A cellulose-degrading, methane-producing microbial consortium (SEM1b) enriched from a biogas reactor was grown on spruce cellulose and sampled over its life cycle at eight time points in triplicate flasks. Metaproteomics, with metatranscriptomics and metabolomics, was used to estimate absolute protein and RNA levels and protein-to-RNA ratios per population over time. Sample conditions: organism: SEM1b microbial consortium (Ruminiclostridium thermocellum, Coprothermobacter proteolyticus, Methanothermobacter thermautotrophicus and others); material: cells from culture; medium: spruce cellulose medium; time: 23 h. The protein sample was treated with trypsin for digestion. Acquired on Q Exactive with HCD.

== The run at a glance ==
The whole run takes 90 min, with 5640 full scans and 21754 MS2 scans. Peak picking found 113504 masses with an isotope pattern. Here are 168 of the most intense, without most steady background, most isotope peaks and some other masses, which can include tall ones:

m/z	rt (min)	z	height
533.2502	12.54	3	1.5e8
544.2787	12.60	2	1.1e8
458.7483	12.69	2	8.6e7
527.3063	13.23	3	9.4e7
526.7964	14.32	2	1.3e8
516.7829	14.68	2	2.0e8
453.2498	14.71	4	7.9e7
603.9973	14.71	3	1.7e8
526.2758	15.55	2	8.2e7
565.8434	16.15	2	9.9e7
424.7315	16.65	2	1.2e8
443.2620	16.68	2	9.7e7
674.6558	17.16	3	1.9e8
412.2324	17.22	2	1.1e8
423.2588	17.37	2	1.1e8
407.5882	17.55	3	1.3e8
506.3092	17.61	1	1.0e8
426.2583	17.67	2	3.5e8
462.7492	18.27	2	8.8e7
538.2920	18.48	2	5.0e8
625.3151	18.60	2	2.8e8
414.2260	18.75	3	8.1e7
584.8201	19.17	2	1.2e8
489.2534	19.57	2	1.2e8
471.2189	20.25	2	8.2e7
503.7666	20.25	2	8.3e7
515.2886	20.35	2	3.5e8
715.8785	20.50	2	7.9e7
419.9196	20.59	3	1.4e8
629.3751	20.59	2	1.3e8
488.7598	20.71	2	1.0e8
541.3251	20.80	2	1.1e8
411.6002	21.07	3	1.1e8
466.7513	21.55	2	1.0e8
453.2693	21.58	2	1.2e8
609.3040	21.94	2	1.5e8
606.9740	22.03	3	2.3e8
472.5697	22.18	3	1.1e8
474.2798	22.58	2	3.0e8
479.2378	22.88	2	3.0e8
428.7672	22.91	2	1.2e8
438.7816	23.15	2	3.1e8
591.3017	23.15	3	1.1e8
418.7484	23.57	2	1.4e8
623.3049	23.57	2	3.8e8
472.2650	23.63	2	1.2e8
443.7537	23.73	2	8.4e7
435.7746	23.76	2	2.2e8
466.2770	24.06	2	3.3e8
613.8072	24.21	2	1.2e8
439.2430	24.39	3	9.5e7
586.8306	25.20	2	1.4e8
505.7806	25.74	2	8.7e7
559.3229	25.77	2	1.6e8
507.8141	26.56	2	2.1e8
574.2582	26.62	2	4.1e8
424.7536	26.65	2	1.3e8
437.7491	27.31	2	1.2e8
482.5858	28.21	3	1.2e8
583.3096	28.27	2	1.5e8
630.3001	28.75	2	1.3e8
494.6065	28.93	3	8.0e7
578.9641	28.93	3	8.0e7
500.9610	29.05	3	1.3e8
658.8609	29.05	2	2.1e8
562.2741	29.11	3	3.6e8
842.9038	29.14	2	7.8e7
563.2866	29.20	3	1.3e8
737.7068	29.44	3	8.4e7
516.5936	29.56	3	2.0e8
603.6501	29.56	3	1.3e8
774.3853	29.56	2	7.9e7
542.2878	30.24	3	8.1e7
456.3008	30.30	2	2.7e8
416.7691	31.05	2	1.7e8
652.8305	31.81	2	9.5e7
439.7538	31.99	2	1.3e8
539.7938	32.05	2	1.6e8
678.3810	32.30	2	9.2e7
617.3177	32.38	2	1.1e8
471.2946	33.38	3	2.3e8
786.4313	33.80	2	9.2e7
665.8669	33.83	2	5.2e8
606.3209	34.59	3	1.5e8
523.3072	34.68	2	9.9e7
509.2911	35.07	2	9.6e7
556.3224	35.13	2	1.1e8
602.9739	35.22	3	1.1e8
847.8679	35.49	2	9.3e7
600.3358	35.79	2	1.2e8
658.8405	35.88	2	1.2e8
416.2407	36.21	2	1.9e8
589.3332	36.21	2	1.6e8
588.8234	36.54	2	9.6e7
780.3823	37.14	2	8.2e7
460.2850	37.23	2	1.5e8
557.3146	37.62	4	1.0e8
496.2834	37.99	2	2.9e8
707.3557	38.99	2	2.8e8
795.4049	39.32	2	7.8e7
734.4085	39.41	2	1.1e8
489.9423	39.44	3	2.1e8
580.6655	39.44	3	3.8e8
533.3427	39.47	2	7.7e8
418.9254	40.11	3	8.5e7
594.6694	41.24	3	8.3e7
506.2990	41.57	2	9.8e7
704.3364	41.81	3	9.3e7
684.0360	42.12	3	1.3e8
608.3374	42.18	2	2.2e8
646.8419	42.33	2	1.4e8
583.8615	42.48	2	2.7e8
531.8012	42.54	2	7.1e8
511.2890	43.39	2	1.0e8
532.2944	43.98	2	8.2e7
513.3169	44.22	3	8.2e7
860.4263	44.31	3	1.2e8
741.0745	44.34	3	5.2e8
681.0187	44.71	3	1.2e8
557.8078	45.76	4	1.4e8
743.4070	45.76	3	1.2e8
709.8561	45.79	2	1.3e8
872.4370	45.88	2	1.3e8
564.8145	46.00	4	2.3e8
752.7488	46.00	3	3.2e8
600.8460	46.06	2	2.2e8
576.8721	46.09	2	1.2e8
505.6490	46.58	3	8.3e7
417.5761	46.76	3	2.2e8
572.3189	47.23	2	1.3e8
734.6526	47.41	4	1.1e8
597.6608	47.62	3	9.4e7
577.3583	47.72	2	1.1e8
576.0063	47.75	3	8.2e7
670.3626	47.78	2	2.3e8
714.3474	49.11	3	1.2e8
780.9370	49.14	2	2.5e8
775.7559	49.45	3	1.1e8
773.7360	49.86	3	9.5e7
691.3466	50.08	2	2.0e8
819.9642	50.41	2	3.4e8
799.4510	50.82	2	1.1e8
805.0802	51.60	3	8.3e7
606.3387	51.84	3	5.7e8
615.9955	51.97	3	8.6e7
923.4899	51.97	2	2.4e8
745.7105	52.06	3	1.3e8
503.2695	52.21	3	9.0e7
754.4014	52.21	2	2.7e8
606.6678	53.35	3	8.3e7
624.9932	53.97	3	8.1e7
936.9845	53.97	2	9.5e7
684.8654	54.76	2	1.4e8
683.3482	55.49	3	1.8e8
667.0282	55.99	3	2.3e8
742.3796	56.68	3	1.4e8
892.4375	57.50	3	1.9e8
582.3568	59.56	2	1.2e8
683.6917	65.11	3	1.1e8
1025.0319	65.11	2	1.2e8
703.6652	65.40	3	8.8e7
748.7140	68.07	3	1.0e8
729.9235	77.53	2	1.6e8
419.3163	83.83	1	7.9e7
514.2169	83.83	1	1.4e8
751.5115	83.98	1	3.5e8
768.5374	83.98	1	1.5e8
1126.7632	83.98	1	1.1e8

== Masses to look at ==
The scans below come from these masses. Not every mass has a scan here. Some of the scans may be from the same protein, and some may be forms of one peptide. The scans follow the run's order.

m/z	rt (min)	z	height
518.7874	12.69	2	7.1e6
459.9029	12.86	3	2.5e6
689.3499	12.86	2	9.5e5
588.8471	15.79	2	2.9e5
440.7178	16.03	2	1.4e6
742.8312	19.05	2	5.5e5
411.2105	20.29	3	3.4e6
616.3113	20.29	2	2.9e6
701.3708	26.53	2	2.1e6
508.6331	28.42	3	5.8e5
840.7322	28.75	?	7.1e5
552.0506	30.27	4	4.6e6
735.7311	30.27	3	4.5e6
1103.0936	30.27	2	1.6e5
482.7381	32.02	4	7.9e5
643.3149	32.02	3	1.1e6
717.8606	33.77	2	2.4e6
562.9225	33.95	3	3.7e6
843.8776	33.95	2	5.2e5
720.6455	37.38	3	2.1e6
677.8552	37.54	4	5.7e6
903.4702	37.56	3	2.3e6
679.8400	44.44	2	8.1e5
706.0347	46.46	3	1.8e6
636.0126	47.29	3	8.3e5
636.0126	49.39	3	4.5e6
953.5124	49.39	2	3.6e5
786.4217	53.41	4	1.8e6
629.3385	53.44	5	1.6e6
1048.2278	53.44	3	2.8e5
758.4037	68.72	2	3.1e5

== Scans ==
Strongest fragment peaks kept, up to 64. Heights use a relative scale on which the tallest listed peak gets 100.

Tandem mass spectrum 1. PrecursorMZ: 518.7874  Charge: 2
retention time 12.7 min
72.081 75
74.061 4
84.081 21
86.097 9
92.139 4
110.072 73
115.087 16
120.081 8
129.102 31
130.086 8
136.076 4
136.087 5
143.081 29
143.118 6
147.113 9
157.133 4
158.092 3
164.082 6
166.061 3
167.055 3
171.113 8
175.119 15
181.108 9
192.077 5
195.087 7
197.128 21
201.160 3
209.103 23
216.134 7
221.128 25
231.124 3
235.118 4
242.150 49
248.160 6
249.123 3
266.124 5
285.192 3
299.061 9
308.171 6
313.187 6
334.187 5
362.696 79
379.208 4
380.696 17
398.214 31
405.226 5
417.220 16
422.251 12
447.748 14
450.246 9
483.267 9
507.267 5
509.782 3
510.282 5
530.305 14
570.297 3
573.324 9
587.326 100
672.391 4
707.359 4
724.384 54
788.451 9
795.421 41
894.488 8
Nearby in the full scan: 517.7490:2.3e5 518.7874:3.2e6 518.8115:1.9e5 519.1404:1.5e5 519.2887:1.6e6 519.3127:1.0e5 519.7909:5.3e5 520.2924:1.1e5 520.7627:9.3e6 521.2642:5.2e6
Matched peaks: y1 +R 175.119 | y4 +GNA 417.220 | y5 +L 530.305 | y6 +G 587.326 | y7 +H 724.384 | y7 2+ 362.696 | y8 +A 795.421 | y8 2+ 398.214 | y9 +V 894.488 | y9 2+ 447.748 | y10 2+ +A 483.267 | b2 +AA 143.081 | b3 +V 242.150 | b4 +A 313.187 | b5 +H 450.246 | b6 +G 507.267 | y1-NH3 158.092 | y6-NH3 570.297 | y7-NH3 707.359 | a2 115.087 | a4 285.192 | a5 422.251 | parent-H2O 2+ 509.782 | AV-CO internal 143.118 | AV internal 171.113 | AH-CO internal 181.108 | HG internal 195.087 | AH internal 209.103 | AHG internal 266.124 | VAH internal 308.171 | AVAH internal 379.208 | Imm-V 72.081 | Imm-L/I 86.097 | Imm-H 110.072
First choice: AAVAHGLGNAR 99%

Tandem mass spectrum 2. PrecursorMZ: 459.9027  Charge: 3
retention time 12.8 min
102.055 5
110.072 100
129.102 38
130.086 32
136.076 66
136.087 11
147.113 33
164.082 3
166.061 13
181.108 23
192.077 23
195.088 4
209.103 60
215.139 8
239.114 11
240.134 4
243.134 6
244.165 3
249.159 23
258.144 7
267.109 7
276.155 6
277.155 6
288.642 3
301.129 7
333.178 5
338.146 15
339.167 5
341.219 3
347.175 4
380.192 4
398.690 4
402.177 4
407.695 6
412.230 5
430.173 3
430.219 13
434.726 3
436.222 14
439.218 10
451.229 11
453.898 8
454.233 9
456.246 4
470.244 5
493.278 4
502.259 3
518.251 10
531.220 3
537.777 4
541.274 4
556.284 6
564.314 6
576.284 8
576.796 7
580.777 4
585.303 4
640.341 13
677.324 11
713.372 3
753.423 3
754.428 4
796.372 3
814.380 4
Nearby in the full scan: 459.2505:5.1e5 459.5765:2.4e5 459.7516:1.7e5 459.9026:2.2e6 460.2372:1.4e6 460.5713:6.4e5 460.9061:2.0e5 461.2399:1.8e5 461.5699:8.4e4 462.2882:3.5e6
Matched peaks: y1 +K 147.113 | y2 +E 276.155 | y3 +Y 439.218 | y4 2+ +H 288.642 | y5 +T 677.324 | y5 2+ 339.167 | y6 +H 814.380 | y6 2+ 407.695 | y9 2+ +ELL 585.303 | y10 3+ +H 436.222 | b2 +AH 209.103 | b3 +E 338.146 | b4 +L 451.229 | b5 +L 564.314 | b8 2+ +HTH 470.244 | y1-H2O 129.102 | y1-NH3 130.086 | y2-H2O 258.144 | y6-H2O 796.372 | y6-H2O 2+ 398.690 | a2 181.108 | parent-H2O 3+ 453.898 | EL-CO internal 215.139 | HT internal 239.114 | EL internal 243.134 | HE internal 267.109 | HY internal 301.129 | HEL internal 380.192 | THY internal 402.177 | HYE internal 430.173 | HELL internal 493.278 | THYE internal 531.220 | Imm-E 102.055 | Imm-H 110.072 | Imm-Y 136.076 | parent-H2O 3+ isotope 454.233
First choice: AHELLHTHYEK 99%

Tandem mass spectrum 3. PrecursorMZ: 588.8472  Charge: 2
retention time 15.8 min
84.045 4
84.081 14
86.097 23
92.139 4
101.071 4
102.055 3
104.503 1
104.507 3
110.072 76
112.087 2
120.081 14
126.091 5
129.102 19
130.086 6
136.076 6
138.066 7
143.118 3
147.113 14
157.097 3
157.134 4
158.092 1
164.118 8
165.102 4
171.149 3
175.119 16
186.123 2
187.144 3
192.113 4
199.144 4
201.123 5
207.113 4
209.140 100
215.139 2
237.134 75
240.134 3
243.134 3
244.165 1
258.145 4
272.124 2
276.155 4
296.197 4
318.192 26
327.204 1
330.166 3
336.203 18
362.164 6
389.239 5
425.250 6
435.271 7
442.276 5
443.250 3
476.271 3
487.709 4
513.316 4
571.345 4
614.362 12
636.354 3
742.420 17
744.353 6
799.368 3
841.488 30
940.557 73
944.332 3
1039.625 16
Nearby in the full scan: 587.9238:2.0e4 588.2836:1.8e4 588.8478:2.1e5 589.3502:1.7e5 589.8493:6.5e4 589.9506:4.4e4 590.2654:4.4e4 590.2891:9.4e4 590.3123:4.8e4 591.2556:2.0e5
Matched peaks: y1 +R 175.119 | y4 +PAV 442.276 | y5 +A 513.316 | y6 +T 614.362 | y7 +Q 742.420 | y8 +V 841.488 | y9 +V 940.557 | y10 +V 1039.625 | b2 +HV 237.134 | b3 +V 336.203 | b4 +V 435.271 | y1-NH3 158.092 | y4-NH3 425.250 | b3-H2O 318.192 | b9-H2O 2+ 443.250 | a2 209.140 | VV-CO internal 171.149 | VV internal 199.144 | APA internal 240.134 | VVQ internal 327.204 | Imm-Q-NH3 84.045 | Imm-Q 101.071 | Imm-H 110.072 | Imm-R-NH3 112.087
First choice: HVVVQTAPAVR 99%

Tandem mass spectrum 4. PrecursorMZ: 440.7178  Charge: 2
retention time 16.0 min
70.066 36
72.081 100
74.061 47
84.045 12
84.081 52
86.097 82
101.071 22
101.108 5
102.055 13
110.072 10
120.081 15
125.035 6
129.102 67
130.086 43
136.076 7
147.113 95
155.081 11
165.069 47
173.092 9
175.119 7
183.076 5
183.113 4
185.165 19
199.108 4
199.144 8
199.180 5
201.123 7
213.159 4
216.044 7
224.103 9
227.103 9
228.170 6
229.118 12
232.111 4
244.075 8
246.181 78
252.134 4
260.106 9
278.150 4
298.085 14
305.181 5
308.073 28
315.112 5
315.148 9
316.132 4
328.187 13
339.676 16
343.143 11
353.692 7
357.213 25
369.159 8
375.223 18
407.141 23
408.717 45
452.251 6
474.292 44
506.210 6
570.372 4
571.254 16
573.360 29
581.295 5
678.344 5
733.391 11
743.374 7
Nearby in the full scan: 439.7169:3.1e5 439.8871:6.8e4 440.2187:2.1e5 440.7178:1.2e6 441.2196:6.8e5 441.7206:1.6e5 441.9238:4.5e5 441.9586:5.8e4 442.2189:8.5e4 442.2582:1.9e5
Matched peaks: y1 +K 147.113 | y2 +V 246.181 | y3 +E 375.223 | y4 +V 474.292 | y5 +V 573.360 | y6 +C(+57.02) 733.391 | b2 +M(+15.99)C(+57.02) 308.073 | b3 +V 407.141 | b4 +V 506.210 | y1-H2O 129.102 | y1-NH3 130.086 | y2-H2O 228.170 | y3-H2O 357.213 | b2-CH4SO 244.075 | b3-CH4SO 343.143 | b5-CH4SO 571.254 | parent-CH4SO 2+ 408.717 | VVE internal 328.187 | Imm-V 72.081 | Imm-E-H2O 84.045 | Imm-K-NH3 84.081 | Imm-K 101.108 | Imm-E 102.055
First choice: M(+15.99)C(+57.02)VVEVK 99%

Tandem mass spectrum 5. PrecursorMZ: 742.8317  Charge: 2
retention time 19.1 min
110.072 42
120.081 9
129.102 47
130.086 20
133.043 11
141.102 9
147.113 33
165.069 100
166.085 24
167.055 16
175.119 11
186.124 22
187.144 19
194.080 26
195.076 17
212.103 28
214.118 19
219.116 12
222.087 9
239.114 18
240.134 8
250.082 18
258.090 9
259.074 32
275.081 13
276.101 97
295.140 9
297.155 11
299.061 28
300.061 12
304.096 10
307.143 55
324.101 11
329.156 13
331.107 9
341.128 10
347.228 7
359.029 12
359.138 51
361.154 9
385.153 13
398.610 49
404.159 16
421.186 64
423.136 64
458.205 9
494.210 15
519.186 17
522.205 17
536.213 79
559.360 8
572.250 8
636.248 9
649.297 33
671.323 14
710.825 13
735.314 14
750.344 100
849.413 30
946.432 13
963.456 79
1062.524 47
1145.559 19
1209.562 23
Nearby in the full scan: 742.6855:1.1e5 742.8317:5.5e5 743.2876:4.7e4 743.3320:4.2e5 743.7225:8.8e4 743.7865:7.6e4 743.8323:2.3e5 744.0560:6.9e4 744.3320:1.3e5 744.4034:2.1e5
Matched peaks: y1 +K 147.113 | y2 +C(+57.02) 307.143 | y3 +N 421.186 | y4 +D 536.213 | y5 +I 649.297 | y6 +T 750.344 | y7 +V 849.413 | y8 +N 963.456 | y9 +V 1062.524 | y10 +M(+15.99) 1209.562 | b2 +M(+15.99)Q 276.101 | b3 +M(+15.99) 423.136 | b4 +V 522.205 | b5 +N 636.248 | b6 +V 735.314 | y1-H2O 129.102 | y1-NH3 130.086 | y3-NH3 404.159 | y4-NH3 519.186 | y8-NH3 946.432 | y10-CH4SO 1145.559 | b2-CH4SO 212.103 | b2-H2O 258.090 | b2-NH3 259.074 | b3-CH4SO 359.138 | b4-CH4SO 458.205 | b5-CH4SO 572.250 | a4 494.210 | VN-CO internal 186.124 | VN internal 214.118 | NC(+57.02) internal 275.081 | M(+15.99)VN internal 361.154 | Imm-C(cam) 133.043
First choice: M(+15.99)QM(+15.99)VNVTIDNC(+57.02)K 99%

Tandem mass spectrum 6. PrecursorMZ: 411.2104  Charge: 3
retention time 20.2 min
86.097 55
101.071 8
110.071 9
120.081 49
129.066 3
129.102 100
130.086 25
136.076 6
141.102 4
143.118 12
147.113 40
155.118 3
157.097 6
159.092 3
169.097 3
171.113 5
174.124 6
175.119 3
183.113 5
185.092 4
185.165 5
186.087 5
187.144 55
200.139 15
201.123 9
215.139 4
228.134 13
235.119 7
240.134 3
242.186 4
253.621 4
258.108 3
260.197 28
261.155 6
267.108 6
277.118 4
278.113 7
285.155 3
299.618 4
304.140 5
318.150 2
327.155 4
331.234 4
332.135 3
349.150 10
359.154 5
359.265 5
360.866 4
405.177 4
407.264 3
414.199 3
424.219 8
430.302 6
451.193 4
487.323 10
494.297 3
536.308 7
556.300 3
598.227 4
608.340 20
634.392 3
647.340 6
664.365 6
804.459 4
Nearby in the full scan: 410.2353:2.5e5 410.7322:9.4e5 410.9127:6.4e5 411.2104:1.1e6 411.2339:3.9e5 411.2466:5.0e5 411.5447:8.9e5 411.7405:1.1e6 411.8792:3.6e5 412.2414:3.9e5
Matched peaks: y1 +K 147.113 | y2 +L 260.197 | y3 +V 359.265 | y4 +A 430.302 | y5 +G 487.323 | y6 +F 634.392 | b2 +SP 185.092 | b4 +HE 451.193 | b5 +M(+15.99) 598.227 | b5 2+ 299.618 | y1-H2O 129.102 | y1-NH3 130.086 | y2-H2O 242.186 | b3-H2O 304.140 | a2 157.097 | GAV internal 228.134 | Imm-L/I 86.097 | Imm-H 110.071 | Imm-F 120.081
First choice: SPHEM(+15.99)FGAVLK 99%

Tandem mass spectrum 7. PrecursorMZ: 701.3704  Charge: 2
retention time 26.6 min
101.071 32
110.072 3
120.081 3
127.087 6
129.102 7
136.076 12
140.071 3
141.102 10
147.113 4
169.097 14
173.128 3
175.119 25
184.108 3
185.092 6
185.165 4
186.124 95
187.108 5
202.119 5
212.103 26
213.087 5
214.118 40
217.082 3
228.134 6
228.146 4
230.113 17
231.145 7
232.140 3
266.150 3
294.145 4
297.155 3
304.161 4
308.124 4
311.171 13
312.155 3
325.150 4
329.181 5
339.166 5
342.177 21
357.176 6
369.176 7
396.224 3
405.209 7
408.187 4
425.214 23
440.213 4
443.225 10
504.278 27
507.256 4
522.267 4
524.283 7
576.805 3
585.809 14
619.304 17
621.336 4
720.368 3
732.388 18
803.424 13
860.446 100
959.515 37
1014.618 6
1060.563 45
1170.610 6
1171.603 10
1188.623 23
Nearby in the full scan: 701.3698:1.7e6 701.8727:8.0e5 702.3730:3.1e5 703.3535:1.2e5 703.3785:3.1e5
Matched peaks: y1 +R 175.119 | y2 +E 304.161 | y3 +T 405.209 | y4 +V 504.278 | y5 +D 619.304 | y6 +I 732.388 | y7 +A 803.424 | y8 +G 860.446 | y9 +V 959.515 | y10 +T 1060.563 | y11 +Q 1188.623 | b2 +NV 214.118 | b3 +Q 342.177 | b4 +T 443.225 | y10-NH3 2+ 522.267 | y11-H2O 1170.610 | y11-NH3 1171.603 | y11-H2O 2+ 585.809 | b3-NH3 325.150 | b4-H2O 425.214 | b5-H2O 524.283 | a2 186.124 | QT-CO internal 202.119 | QT-H2O internal 212.103 | VQ internal 228.134 | QT internal 230.113 | VQT-H2O internal 311.171 | VQT internal 329.181 | GAID internal 357.176 | Imm-Q 101.071
First choice: NVQTVGAIDVTER 99%

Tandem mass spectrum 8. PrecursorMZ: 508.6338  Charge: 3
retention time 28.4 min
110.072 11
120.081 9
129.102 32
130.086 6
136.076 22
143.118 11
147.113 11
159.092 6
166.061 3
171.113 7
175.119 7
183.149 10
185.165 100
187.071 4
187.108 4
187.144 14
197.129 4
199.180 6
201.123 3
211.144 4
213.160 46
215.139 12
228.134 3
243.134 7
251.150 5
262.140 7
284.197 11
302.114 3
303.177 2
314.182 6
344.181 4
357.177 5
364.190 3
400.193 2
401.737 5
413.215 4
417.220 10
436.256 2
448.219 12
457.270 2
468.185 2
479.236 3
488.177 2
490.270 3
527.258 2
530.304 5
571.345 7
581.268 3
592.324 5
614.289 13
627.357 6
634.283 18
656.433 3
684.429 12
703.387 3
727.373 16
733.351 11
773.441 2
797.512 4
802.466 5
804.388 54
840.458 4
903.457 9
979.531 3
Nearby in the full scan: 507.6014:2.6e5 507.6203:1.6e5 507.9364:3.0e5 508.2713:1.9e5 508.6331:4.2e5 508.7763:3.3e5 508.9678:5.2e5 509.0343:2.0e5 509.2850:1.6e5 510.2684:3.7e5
Matched peaks: y1 +K 147.113 | y3 +HE 413.215 | y4 +N 527.258 | y5 +S 614.289 | y6 +L 727.373 | y6 2+ 364.190 | y7 +I 840.458 | b5 571.345 | b6 +L 684.429 | b7 +I 797.512 | y1-H2O 129.102 | y1-NH3 130.086 | b2-NH3 211.144 | a6 656.433 | Imm-H 110.072
First choice: KVTLELILSNHEK 99%
Probably co-isolated: IHGNGLYGLKPPSAPLNAGR (4+), giving y1 175.119 | b2 251.150 | y3 303.177 | y4 417.220 | b5 479.236 | y5 530.304 | b6 592.324 | y6 627.357 | y10 979.531

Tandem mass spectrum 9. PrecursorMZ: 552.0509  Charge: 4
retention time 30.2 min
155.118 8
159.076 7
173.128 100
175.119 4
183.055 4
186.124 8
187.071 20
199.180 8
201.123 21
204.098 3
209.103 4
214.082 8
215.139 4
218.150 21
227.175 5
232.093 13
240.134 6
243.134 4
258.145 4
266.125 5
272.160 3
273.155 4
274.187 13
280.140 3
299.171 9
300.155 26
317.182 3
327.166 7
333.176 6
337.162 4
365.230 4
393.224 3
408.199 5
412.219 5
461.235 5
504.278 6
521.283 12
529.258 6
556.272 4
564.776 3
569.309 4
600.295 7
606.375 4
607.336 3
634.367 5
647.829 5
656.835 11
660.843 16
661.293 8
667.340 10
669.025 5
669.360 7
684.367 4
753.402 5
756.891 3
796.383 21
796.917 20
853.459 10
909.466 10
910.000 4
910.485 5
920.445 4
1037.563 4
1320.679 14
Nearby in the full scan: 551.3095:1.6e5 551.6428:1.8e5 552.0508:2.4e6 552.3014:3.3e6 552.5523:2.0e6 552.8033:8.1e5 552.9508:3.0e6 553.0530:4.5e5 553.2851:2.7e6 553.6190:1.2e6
Matched peaks: y1 +R 175.119 | y2 +V 274.187 | y4 +TE 504.278 | y5 +Y 667.340 | y6 +E 796.383 | y7 +I 909.466 | y8 +K 1037.563 | y11 +PAD 1320.679 | y11 2+ 660.843 | y13 2+ +GK 753.402 | y14 2+ +S 796.917 | y15 2+ +L 853.459 | y15 3+ 569.309 | y16 2+ +L 910.000 | y18 3+ +GE 669.025 | b2 +TV 201.123 | b3 +G 258.145 | b3-H2O 240.134 | a2 173.128 | GE-CO internal 159.076 | GK internal 186.124 | GE internal 187.071 | LL-CO internal 199.180 | EL-CO internal 215.139 | LL internal 227.175 | EL internal 243.134 | SGK internal 273.155 | GEL internal 300.155 | KPAD internal 412.219 | y18 3+ isotope 669.360
First choice: TVGELLSGKPADKIEYTEVR 99%

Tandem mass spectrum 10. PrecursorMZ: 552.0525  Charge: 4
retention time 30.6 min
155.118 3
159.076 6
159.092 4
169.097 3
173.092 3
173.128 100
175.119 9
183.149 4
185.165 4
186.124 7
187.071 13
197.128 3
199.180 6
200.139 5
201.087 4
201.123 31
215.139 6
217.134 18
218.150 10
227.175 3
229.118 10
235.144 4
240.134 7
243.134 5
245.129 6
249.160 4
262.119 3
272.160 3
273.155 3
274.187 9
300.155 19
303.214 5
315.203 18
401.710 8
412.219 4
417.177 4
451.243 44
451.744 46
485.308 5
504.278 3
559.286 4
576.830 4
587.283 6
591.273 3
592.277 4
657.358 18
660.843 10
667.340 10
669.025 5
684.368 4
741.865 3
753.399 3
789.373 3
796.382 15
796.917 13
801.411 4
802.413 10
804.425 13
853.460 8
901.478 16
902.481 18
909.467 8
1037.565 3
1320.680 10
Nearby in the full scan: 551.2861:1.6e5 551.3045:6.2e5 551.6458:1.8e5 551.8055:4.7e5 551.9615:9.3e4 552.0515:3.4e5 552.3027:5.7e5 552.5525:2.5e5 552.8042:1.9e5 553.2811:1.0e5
The same precursor as scan 9 and at about the same time. Shared peaks include that scan's y7, y8, y11, y11 2+, y13 2+, y14 2+, y15 2+ and y18 3+.
Matched peaks: y1 +R 175.119 | y2 +V 274.187 | y4 +TE 504.278 | y5 +Y 667.340 | y6 +E 796.382 | y7 +I 909.467 | y8 +K 1037.565 | y11 +PAD 1320.680 | y11 2+ 660.843 | y13 2+ +GK 753.399 | y14 2+ +S 796.917 | y15 2+ +L 853.460 | y18 3+ +GEL 669.025 | b2 +TV 201.123 | b3-H2O 240.134 | a2 173.128 | GE-CO internal 159.076 | PA internal 169.097 | GK internal 186.124 | GE internal 187.071 | LL-CO internal 199.180 | EL-CO internal 215.139 | LL internal 227.175 | EV internal 229.118 | EL internal 243.134 | SGK internal 273.155 | GEL internal 300.155 | KPAD internal 412.219
First choice: TVGELLSGKPADKIEYTEVR 99%

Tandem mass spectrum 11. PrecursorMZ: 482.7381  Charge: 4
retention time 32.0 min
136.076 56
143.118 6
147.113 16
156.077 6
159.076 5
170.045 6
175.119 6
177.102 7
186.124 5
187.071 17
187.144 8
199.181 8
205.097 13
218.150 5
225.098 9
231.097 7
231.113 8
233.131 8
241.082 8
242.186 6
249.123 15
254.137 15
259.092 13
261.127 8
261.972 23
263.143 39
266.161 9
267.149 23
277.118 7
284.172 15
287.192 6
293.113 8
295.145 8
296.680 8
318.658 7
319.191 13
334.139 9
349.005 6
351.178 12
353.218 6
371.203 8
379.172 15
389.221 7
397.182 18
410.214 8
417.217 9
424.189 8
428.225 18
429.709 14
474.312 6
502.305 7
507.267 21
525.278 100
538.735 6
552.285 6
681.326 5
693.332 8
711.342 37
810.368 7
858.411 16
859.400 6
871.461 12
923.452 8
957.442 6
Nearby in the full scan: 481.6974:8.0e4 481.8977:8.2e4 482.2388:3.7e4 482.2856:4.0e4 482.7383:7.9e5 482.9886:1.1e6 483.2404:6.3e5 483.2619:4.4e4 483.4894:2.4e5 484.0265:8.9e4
Matched peaks: y1 +K 147.113 | y2 +H 284.172 | y3 +S 371.203 | y4 +G 428.225 | y5 +P 525.278 | y5 2+ 263.143 | y7 +GE 711.342 | y8 +F 858.411 | y8 2+ 429.709 | b2 +IK 242.186 | b3 +M(+15.99) 389.221 | b4 +L 502.305 | b7 +YEE 923.452 | y2-H2O 266.161 | y3-H2O 2+ 177.102 | y4-H2O 410.214 | y5-H2O 507.267 | y5-H2O 2+ 254.137 | y6-H2O 2+ 318.658 | y7-H2O 693.332 | a4 474.312 | GE-CO internal 159.076 | GE internal 187.071 | FG internal 205.097 | SH internal 225.098 | EE-CO internal 231.097 | M(+15.99)L-CO internal 233.131 | EE-H2O internal 241.082 | EF-CO internal 249.123 | EE internal 259.092 | M(+15.99)L internal 261.127 | FF-CO internal 267.149 | EF internal 277.118 | YE internal 293.113 | FF internal 295.145 | FGE internal 334.139 | PGSH internal 379.172 | M(+15.99)LY internal 424.189 | KM(+15.99)LY internal 552.285 | Imm-Y 136.076
First choice: IKM(+15.99)LYEEFFGEPGSHK 99%

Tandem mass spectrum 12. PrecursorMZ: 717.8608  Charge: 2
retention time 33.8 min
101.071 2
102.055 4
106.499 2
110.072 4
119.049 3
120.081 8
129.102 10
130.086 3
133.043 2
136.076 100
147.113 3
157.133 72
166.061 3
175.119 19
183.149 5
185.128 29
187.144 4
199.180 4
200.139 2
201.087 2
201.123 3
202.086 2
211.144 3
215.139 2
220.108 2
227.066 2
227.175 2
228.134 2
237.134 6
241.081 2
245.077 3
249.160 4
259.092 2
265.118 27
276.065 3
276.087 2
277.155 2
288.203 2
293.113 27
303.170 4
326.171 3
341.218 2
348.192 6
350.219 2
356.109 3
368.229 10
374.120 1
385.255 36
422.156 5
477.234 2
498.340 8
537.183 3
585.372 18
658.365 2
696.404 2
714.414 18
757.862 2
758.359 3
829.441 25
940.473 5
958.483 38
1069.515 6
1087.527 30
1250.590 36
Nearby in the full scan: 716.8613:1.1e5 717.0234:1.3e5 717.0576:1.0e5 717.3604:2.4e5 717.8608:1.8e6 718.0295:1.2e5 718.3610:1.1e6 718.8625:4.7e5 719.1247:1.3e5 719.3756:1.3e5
Matched peaks: y1 +R 175.119 | y2 +I 288.203 | y3 +P 385.255 | y4 +L 498.340 | y5 +S 585.372 | y6 +E 714.414 | y7 +D 829.441 | y8 +E 958.483 | y9 +E 1087.527 | y10 +Y 1250.590 | b2 +AI 185.128 | b3 +Y 348.192 | b4 +E 477.234 | y3-NH3 368.229 | y6-H2O 696.404 | y8-H2O 940.473 | y9-H2O 1069.515 | a2 157.133 | LP-CO internal 183.149 | SL internal 201.123 | LP internal 211.144 | ED-H2O internal 227.066 | EE-H2O internal 241.081 | ED internal 245.077 | IY-CO internal 249.160 | EE internal 259.092 | YE-CO internal 265.118 | IY internal 277.155 | YE internal 293.113 | EED-H2O internal 356.109 | EED internal 374.120 | YEE internal 422.156 | YEED internal 537.183 | Imm-E 102.055 | Imm-Y 136.076
First choice: AIYEEDESLPIR 99%

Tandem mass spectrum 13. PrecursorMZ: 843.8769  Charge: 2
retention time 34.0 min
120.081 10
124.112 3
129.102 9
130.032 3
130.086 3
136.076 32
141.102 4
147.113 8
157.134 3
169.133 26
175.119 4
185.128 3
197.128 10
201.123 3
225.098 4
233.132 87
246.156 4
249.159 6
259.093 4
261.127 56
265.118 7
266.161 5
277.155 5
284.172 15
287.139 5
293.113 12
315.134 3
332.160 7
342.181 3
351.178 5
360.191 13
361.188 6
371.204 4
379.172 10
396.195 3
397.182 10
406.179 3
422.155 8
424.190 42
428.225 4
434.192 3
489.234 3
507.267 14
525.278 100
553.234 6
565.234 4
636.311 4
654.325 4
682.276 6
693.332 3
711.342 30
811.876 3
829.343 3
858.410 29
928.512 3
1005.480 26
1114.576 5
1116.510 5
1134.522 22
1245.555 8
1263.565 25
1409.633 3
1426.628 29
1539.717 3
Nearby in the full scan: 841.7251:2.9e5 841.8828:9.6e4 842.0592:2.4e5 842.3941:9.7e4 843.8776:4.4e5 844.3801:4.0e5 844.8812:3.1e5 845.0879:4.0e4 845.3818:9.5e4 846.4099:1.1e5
Relative to scan 11, the neutral mass is about 241.18 Da lighter. Shared peaks include scan 11's y1, y2, y3, y4, y5, y7 and y8. Moved by the same mass: that scan's b4 to 261.127 (b2 here), b7 to 682.276 (b5 here).
Matched peaks: y1 +K 147.113 | y2 +H 284.172 | y3 +S 371.204 | y4 +G 428.225 | y5 +P 525.278 | y6 +E 654.325 | y7 +G 711.342 | y8 +F 858.410 | y9 +F 1005.480 | y10 +E 1134.522 | y11 +E 1263.565 | y12 +Y 1426.628 | y13 +L 1539.717 | b2 +M(+15.99)L 261.127 | b3 +Y 424.190 | b4 +E 553.234 | b5 +E 682.276 | b6 +F 829.343 | y1-H2O 129.102 | y1-NH3 130.086 | y2-H2O 266.161 | y5-H2O 507.267 | y6-H2O 636.311 | y7-H2O 693.332 | y10-H2O 1116.510 | y11-H2O 1245.555 | b2-CH4SO 197.128 | b3-CH4SO 360.191 | b3-H2O 406.179 | b4-CH4SO 489.234 | a2 233.132 | a3 396.195 | parent-CH4SO 2+ 811.876 | SH internal 225.098 | LY-CO internal 249.159 | EE internal 259.093 | YE-CO internal 265.118 | LY internal 277.155 | YE internal 293.113 | PGSH internal 379.172 | YEE internal 422.155 | Imm-F 120.081 | Imm-Y 136.076
First choice: M(+15.99)LYEEFFGEPGSHK 99%

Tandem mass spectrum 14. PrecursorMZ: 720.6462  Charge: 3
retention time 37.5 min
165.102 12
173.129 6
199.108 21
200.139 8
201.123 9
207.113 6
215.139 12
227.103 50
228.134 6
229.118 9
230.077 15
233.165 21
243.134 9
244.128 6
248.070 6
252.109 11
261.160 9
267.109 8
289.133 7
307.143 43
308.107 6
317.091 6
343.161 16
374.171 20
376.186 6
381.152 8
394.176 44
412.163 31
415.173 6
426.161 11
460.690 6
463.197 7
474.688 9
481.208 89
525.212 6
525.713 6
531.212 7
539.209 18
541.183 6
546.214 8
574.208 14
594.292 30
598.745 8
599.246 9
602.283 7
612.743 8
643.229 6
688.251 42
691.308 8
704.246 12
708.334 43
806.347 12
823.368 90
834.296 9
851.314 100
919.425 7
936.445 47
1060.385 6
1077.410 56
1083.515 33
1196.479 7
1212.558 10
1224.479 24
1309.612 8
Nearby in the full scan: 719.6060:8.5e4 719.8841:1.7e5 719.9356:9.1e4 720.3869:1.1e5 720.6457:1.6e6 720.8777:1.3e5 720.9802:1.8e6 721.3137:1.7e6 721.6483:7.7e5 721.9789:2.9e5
Matched peaks: y2 +C(+57.02)K 307.143 | y3 +S 394.176 | y4 +S 481.208 | y5 +L 594.292 | y6 +N 708.334 | y7 +D 823.368 | y8 +L 936.445 | y9 +F 1083.515 | y10 +E 1212.558 | y11 +P 1309.612 | b2 +FC(+57.02) 308.107 | b4 +EH 574.208 | b5 +N 688.251 | b6 +Y 851.314 | b6 2+ 426.161 | b7 2+ +P 474.688 | b8 +E 1077.410 | b8 2+ 539.209 | b9 +F 1224.479 | b9 2+ 612.743 | y4-H2O 463.197 | y5-NH3 2+ 289.133 | y6-NH3 691.308 | y8-NH3 919.425 | b6-NH3 834.296 | b8-NH3 1060.385 | a4 546.214 | a9 1196.479 | LS-CO internal 173.129 | PE-CO internal 199.108 | NL-CO internal 200.139 | LS internal 201.123 | PE internal 227.103 | NL internal 228.134 | LD internal 229.118 | DN internal 230.077 | FL-CO internal 233.165 | SC(+57.02) internal 248.070 | HN internal 252.109 | FL internal 261.160 | EH internal 267.109 | LDN internal 343.161 | PEF internal 374.171 | FLD internal 376.186 | EHN internal 381.152 | HNY internal 415.173 | C(+57.02)EHN internal 541.183 | PEFLD internal 602.283
First choice: FC(+57.02)EHNYPEFLDNLSSC(+57.02)K 99%

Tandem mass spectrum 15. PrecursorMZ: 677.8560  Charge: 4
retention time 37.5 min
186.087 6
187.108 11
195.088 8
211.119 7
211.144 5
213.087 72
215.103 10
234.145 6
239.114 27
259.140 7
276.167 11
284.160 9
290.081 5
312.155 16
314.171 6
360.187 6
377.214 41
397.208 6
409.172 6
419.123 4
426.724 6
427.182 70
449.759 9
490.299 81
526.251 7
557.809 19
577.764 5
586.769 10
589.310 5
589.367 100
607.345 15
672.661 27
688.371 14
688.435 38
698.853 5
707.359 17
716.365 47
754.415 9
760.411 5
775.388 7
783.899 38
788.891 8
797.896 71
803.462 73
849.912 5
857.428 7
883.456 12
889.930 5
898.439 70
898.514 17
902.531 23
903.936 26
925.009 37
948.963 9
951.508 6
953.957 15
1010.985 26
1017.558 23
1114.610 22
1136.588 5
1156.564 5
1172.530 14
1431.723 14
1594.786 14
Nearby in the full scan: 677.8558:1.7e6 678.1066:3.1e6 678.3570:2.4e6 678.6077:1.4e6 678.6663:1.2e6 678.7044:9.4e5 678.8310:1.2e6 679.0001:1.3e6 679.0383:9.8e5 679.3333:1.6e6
Matched peaks: y3 +TTR 377.214 | y4 +L 490.299 | y5 +V 589.367 | y6 +V 688.435 | y7 +D 803.462 | y8 +V 902.531 | y9 +D 1017.558 | y10 +P 1114.610 | y10 2+ 557.809 | b2 +KF 276.167 | b6 760.411 | b13 1431.723 | b13 2+ 716.365 | b14 +Y 1594.786 | b14 2+ 797.896 | b16 2+ +PD 903.936 | b18 2+ +VD 1010.985 | y3-NH3 360.187 | b14-H2O 2+ 788.891 | DV-CO internal 187.108 | PD internal 213.087 | DV internal 215.103 | PDV internal 312.155 | VDV internal 314.171 | STGY internal 409.172 | PDVD internal 427.182 | PDVDV internal 526.251
First choice: KFEAQRPELSSTGYPDVDVVLTTR 90%

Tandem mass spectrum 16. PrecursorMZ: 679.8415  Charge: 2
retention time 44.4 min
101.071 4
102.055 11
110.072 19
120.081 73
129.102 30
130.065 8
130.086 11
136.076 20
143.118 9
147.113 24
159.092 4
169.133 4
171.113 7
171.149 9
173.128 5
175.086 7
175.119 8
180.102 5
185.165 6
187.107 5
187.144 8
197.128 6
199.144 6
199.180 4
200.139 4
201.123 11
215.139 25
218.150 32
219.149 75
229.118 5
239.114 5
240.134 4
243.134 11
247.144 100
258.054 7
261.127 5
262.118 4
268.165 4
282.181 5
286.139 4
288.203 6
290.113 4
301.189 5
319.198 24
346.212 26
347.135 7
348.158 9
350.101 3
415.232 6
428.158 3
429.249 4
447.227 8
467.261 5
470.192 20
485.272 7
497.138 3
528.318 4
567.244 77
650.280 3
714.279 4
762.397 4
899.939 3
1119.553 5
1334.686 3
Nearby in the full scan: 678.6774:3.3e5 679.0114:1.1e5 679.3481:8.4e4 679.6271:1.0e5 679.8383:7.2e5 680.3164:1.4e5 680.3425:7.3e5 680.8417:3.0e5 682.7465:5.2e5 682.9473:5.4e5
Matched peaks: y1 +K 147.113 | y2 +A 218.150 | y3 +T 319.198 | y4 +C(+47.98) 470.192 | y5 +P 567.244 | y6 +M(+15.99) 714.279 | b2 +VF 247.144 | b3 +V 346.212 | y1-H2O 129.102 | y1-NH3 130.086 | y2-H2O 200.139 | y2-NH3 201.123 | y3-H2O 301.189 | y6-CH4SO 650.280 | a2 219.149 | VV-CO internal 171.149 | VS internal 187.107 | VV internal 199.144 | IM(+15.99) internal 261.127 | SIM(+15.99) internal 348.158 | PC(+47.98)T internal 350.101 | VSIM(+15.99) internal 447.227 | M(+15.99)PC(+47.98)T internal 497.138 | Imm-F 120.081
First choice: VFVVSIM(+15.99)PC(+47.98)TAK 90%

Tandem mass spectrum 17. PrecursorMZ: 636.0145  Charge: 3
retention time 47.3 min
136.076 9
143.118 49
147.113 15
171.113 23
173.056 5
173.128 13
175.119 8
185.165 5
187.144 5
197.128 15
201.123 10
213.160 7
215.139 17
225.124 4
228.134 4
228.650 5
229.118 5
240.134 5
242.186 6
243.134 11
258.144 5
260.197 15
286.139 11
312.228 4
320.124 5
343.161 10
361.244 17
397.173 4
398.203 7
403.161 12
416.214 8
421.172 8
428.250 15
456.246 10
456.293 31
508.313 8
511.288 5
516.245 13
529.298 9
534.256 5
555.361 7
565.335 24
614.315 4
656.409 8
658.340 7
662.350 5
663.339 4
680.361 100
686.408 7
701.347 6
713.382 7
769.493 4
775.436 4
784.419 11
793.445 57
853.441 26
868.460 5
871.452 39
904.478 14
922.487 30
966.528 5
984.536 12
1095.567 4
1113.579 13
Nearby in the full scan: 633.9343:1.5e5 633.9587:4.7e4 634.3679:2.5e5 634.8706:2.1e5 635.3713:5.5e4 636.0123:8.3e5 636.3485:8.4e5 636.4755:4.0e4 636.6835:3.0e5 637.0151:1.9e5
Matched peaks: y1 +K 147.113 | y2 +L 260.197 | y3 +T 361.244 | y4 +F 508.313 | y5 +G 565.335 | y6 +D 680.361 | y7 +L 793.445 | y8 +E 922.487 | y16 2+ 868.460 | b2 +GL 171.113 | b3 +D 286.139 | b4 +G 343.161 | b5 +I 456.246 | b7 +KE 713.382 | b8 +A 784.419 | b9 +S 871.452 | b10 +I 984.536 | b11 +E 1113.579 | y2-H2O 242.186 | y6-H2O 662.350 | y6-NH3 663.339 | y7-H2O 775.436 | y8-H2O 904.478 | b9-H2O 853.441 | b10-H2O 966.528 | b11-H2O 1095.567 | a2 143.118 | a3 258.144 | a5 428.250 | DG internal 173.056 | SI-CO internal 173.128 | TL-CO internal 187.144 | TL-H2O internal 197.128 | SI internal 201.123 | TL internal 215.139 | IE-H2O internal 225.124 | LD internal 229.118 | IE internal 243.134 | DGF internal 320.124 | KEAS internal 416.214 | DGFT internal 421.172
First choice: GLDGIKEASIELDGFTLK 99%

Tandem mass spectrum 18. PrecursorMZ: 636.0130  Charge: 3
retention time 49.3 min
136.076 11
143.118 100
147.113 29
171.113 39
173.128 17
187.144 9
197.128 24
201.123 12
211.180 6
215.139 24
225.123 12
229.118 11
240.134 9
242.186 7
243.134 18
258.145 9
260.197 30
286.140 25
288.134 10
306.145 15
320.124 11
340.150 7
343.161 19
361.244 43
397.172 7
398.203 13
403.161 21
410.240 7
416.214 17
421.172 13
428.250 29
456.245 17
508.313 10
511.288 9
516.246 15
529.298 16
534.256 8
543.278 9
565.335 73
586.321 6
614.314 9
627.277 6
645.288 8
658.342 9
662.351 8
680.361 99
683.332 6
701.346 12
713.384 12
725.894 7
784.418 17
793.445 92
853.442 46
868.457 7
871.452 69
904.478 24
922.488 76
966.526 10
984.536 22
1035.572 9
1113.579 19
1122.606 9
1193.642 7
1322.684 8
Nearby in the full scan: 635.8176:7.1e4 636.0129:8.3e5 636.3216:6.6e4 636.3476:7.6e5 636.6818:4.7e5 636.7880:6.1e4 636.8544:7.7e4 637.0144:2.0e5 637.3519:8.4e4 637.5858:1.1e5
The same precursor as scan 17, but 2 min later. Recurring here: that scan's y2, y3, y4, y5, y6, y7, y8 and y16 2+.
Matched peaks: y1 +K 147.113 | y2 +L 260.197 | y3 +T 361.244 | y4 +F 508.313 | y5 +G 565.335 | y6 +D 680.361 | y7 +L 793.445 | y8 +E 922.488 | y9 +I 1035.572 | y10 +S 1122.606 | y11 +A 1193.642 | y12 +E 1322.684 | y13 2+ +K 725.894 | y16 2+ +DGI 868.457 | b2 +GL 171.113 | b3 +D 286.140 | b4 +G 343.161 | b5 +I 456.245 | b7 +KE 713.384 | b8 +A 784.418 | b9 +S 871.452 | b10 +I 984.536 | b11 +E 1113.579 | y2-H2O 242.186 | y6-H2O 662.351 | y8-H2O 904.478 | b9-H2O 853.442 | b10-H2O 966.526 | a2 143.118 | a3 258.145 | a5 428.250 | SI-CO internal 173.128 | TL-CO internal 187.144 | TL-H2O internal 197.128 | SI internal 201.123 | TL internal 215.139 | IE-H2O internal 225.123 | LD internal 229.118 | IE internal 243.134 | GFT-H2O internal 288.134 | GFT internal 306.145 | DGF internal 320.124 | KEAS internal 416.214 | DGFT internal 421.172
First choice: GLDGIKEASIELDGFTLK 99%

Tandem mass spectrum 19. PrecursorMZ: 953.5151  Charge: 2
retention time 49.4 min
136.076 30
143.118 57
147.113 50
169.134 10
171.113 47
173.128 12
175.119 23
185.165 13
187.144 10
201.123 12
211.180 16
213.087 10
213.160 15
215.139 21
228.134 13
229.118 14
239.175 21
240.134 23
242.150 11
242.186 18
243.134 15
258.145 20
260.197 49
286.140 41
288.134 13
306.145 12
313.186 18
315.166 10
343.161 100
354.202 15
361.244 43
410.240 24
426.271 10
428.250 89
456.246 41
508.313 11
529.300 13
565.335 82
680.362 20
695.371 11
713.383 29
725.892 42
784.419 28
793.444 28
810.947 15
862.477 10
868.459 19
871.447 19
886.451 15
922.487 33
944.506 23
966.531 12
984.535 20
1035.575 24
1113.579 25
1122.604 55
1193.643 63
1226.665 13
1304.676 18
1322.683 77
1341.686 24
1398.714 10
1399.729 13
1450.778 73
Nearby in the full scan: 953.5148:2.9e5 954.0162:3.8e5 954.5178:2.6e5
The same neutral mass as scan 18, at another charge and at about the same time. Recurring here: scan 18's y7, y8, y9, y10, y11, y12, y13 2+ and y16 2+.
Matched peaks: y1 +K 147.113 | y2 +L 260.197 | y3 +T 361.244 | y4 +F 508.313 | y5 +G 565.335 | y6 +D 680.362 | y7 +L 793.444 | y8 +E 922.487 | y9 +I 1035.575 | y10 +S 1122.604 | y11 +A 1193.643 | y12 +E 1322.683 | y13 +K 1450.778 | y13 2+ 725.892 | y15 2+ +GI 810.947 | y16 2+ +D 868.459 | b2 +GL 171.113 | b3 +D 286.140 | b4 +G 343.161 | b5 +I 456.246 | b7 +KE 713.383 | b8 +A 784.419 | b9 +S 871.447 | b10 +I 984.535 | b11 +E 1113.579 | b12 +L 1226.665 | b13 +D 1341.686 | b14 +G 1398.714 | y2-H2O 242.186 | y12-H2O 1304.676 | b7-H2O 695.371 | b10-H2O 966.531 | a2 143.118 | a3 258.145 | a4 315.166 | a5 428.250 | parent-H2O 2+ 944.506 | SI-CO internal 173.128 | TL-CO internal 187.144 | SI internal 201.123 | TL internal 215.139 | LD internal 229.118 | IE internal 243.134 | GFT-H2O internal 288.134 | GFT internal 306.145 | b14 isotope 1399.729
First choice: GLDGIKEASIELDGFTLK 99%

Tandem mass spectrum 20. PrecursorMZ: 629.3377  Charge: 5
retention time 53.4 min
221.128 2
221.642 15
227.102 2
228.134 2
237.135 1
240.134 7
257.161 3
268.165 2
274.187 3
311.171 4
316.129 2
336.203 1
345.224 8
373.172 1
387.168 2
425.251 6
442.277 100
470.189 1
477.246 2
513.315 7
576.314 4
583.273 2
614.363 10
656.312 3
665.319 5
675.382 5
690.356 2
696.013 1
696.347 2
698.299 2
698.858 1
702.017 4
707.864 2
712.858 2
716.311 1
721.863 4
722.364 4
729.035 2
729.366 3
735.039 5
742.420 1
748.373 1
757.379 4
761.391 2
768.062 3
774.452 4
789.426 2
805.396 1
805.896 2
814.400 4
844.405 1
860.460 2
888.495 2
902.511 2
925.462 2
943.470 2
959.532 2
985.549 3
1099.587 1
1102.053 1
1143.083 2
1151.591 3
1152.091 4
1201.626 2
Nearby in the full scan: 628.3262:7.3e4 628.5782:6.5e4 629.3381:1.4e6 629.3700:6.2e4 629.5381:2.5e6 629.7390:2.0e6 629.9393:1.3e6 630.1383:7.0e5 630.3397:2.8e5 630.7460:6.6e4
Compared with scan 3, the neutral mass is about 1965.97 Da heavier. Recurring here: scan 3's y4, y5, y6 and y7.
Matched peaks: y2 +VR 274.187 | y3 +A 345.224 | y4 +P 442.277 | y4 2+ 221.642 | y5 +A 513.315 | y5 2+ 257.161 | y6 +T 614.363 | y7 +Q 742.420 | b3 +EKD 373.172 | b6 +DID 716.311 | b7 +K 844.405 | b8 +V 943.470 | b11 2+ +WEA 665.319 | b12 2+ +L 721.863 | b13 2+ +A 757.379 | b14 2+ +N 814.400 | b18 3+ 702.017 | b19 2+ +V 1102.053 | b19 3+ 735.039 | b20 2+ +V 1151.591 | b20 3+ 768.062 | y4-NH3 425.251 | b2-H2O 240.134 | b4-H2O 470.189 | b5-H2O 583.273 | b6-H2O 698.299 | b8-H2O 925.462 | b11-H2O 2+ 656.312 | b12-H2O 2+ 712.858 | b13-H2O 2+ 748.373 | b14-H2O 2+ 805.396 | b14-NH3 2+ 805.896 | b20-NH3 2+ 1143.083 | PE internal 227.102 | VQ internal 228.134 | HV internal 237.135 | PAV internal 268.165 | WE internal 316.129 | HVV internal 336.203 | WEA internal 387.168 | PELH internal 477.246 | PELHV internal 576.314 | PELHVV internal 675.382 | b12 2+ isotope 722.364 | b20 2+ isotope 1152.091
First choice: EKDDIDKVWEALANPELHVVVQTAPAVR 99%

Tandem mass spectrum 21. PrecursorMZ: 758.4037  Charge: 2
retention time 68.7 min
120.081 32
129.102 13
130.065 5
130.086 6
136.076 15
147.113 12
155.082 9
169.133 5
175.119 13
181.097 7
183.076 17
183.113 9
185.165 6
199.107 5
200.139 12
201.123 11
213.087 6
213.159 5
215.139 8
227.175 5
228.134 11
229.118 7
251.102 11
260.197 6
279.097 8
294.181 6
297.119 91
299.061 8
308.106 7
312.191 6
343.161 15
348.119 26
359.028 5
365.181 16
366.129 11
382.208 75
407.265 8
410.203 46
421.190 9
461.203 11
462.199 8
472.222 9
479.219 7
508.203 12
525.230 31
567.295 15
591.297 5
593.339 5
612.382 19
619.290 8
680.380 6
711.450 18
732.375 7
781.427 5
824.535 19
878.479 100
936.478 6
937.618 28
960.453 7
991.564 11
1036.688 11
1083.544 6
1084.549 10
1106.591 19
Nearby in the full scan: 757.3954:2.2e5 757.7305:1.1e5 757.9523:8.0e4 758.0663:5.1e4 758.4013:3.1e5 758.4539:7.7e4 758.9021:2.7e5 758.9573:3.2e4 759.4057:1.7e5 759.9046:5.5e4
Matched peaks: y1 +K 147.113 | y2 +L 260.197 | y3 +F 407.265 | y4 +C(+57.02) 567.295 | y5 +L 680.380 | y6 +T 781.427 | y7 +P 878.479 | y8 +I 991.564 | y9 +D 1106.591 | b2 +(-17.03)-QA 183.076 | b3 +N 297.119 | b4 +I 410.203 | b5 +D 525.230 | y1-H2O 129.102 | y1-NH3 130.086 | y6-H2O 2+ 382.208 | b5-NH3 508.203 | a2 155.082 | PT-H2O internal 181.097 | PT internal 199.107 | NI-CO internal 200.139 | ID-CO internal 201.123 | TL internal 215.139 | NI internal 228.134 | ID internal 229.118 | IPT-H2O internal 294.181 | C(+57.02)F internal 308.106 | IPT internal 312.191 | NID internal 343.161 | LC(+57.02)F internal 421.190 | PTLC(+57.02) internal 472.222 | PTLC(+57.02)F internal 619.290 | PTLC(+57.02)FL internal 732.375 | Imm-F 120.081
First choice: (-17.03)-QANIDIPTLC(+57.02)FLK 90%

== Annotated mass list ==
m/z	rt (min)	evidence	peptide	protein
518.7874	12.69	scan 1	AAVAHGLGNAR	Hydrogenase, Fe-only (A3DCA1)
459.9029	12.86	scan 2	AHELLHTHYEK	Hydrogenase, Fe-only (A3DCA1)
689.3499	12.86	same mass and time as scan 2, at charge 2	AHELLHTHYEK	Hydrogenase, Fe-only (A3DCA1)
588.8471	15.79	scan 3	HVVVQTAPAVR	Hydrogenase, Fe-only (A3DCA1)
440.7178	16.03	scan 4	M(+15.99)C(+57.02)VVEVK	Hydrogenase, Fe-only (A3DCA1)
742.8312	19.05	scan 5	M(+15.99)QM(+15.99)VNVTIDNC(+57.02)K	Hydrogenase, Fe-only (A3DCA1)
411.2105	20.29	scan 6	SPHEM(+15.99)FGAVLK	Hydrogenase, Fe-only (A3DCA1)
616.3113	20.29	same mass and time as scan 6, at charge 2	SPHEM(+15.99)FGAVLK	Hydrogenase, Fe-only (A3DCA1)
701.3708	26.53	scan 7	NVQTVGAIDVTER	Hydrogenase, Fe-only (A3DCA1)
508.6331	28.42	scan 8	KVTLELILSNHEK	Hydrogenase, Fe-only (A3DCA1)
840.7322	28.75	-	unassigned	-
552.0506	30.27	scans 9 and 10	TVGELLSGKPADKIEYTEVR	Hydrogenase, Fe-only (A3DCA1)
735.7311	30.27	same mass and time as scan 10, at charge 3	TVGELLSGKPADKIEYTEVR	Hydrogenase, Fe-only (A3DCA1)
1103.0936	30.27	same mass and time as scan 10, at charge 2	TVGELLSGKPADKIEYTEVR	Hydrogenase, Fe-only (A3DCA1)
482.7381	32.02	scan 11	IKM(+15.99)LYEEFFGEPGSHK	Hydrogenase, Fe-only (A3DCA1)
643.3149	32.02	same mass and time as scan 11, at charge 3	IKM(+15.99)LYEEFFGEPGSHK	Hydrogenase, Fe-only (A3DCA1)
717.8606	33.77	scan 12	AIYEEDESLPIR	Hydrogenase, Fe-only (A3DCA1)
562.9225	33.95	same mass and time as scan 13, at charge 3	M(+15.99)LYEEFFGEPGSHK	Hydrogenase, Fe-only (A3DCA1)
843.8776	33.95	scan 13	M(+15.99)LYEEFFGEPGSHK	Hydrogenase, Fe-only (A3DCA1)
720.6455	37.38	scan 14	FC(+57.02)EHNYPEFLDNLSSC(+57.02)K	Hydrogenase, Fe-only (A3DCA1)
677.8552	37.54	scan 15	KFEAQRPELSSTGYPDVDVVLTTR	Hydrogenase, Fe-only (A3DCA1)
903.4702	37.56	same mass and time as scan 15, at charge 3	KFEAQRPELSSTGYPDVDVVLTTR	Hydrogenase, Fe-only (A3DCA1)
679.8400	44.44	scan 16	VFVVSIM(+15.99)PC(+47.98)TAK	Hydrogenase, Fe-only (A3DCA1)
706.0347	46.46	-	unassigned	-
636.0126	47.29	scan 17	GLDGIKEASIELDGFTLK	Hydrogenase, Fe-only (A3DCA1)
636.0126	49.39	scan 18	GLDGIKEASIELDGFTLK	Hydrogenase, Fe-only (A3DCA1)
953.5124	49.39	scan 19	GLDGIKEASIELDGFTLK	Hydrogenase, Fe-only (A3DCA1)
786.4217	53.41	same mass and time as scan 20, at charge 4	EKDDIDKVWEALANPELHVVVQTAPAVR	Hydrogenase, Fe-only (A3DCA1)
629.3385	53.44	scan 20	EKDDIDKVWEALANPELHVVVQTAPAVR	Hydrogenase, Fe-only (A3DCA1)
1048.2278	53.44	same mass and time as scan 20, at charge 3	EKDDIDKVWEALANPELHVVVQTAPAVR	Hydrogenase, Fe-only (A3DCA1)
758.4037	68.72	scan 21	(-17.03)-QANIDIPTLC(+57.02)FLK	Hydrogenase, Fe-only (A3DCA1)

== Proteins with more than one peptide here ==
- Scans 1, 2, 3, 4, 5, 6, 7, 8, 9, 10, 11, 12, 13, 14, 15, 16, 17, 18, 19, 20 and 21: 18 peptides of Hydrogenase, Fe-only (Cthe_0342, A3DCA1, Acetivibrio thermocellus). These scans cover residues 1-12, 27-39, 49-55, 86-98, 160-172, 208-235, 307-334, 348-383, 431-479, 530-541 and 549-575 of its 582 residues.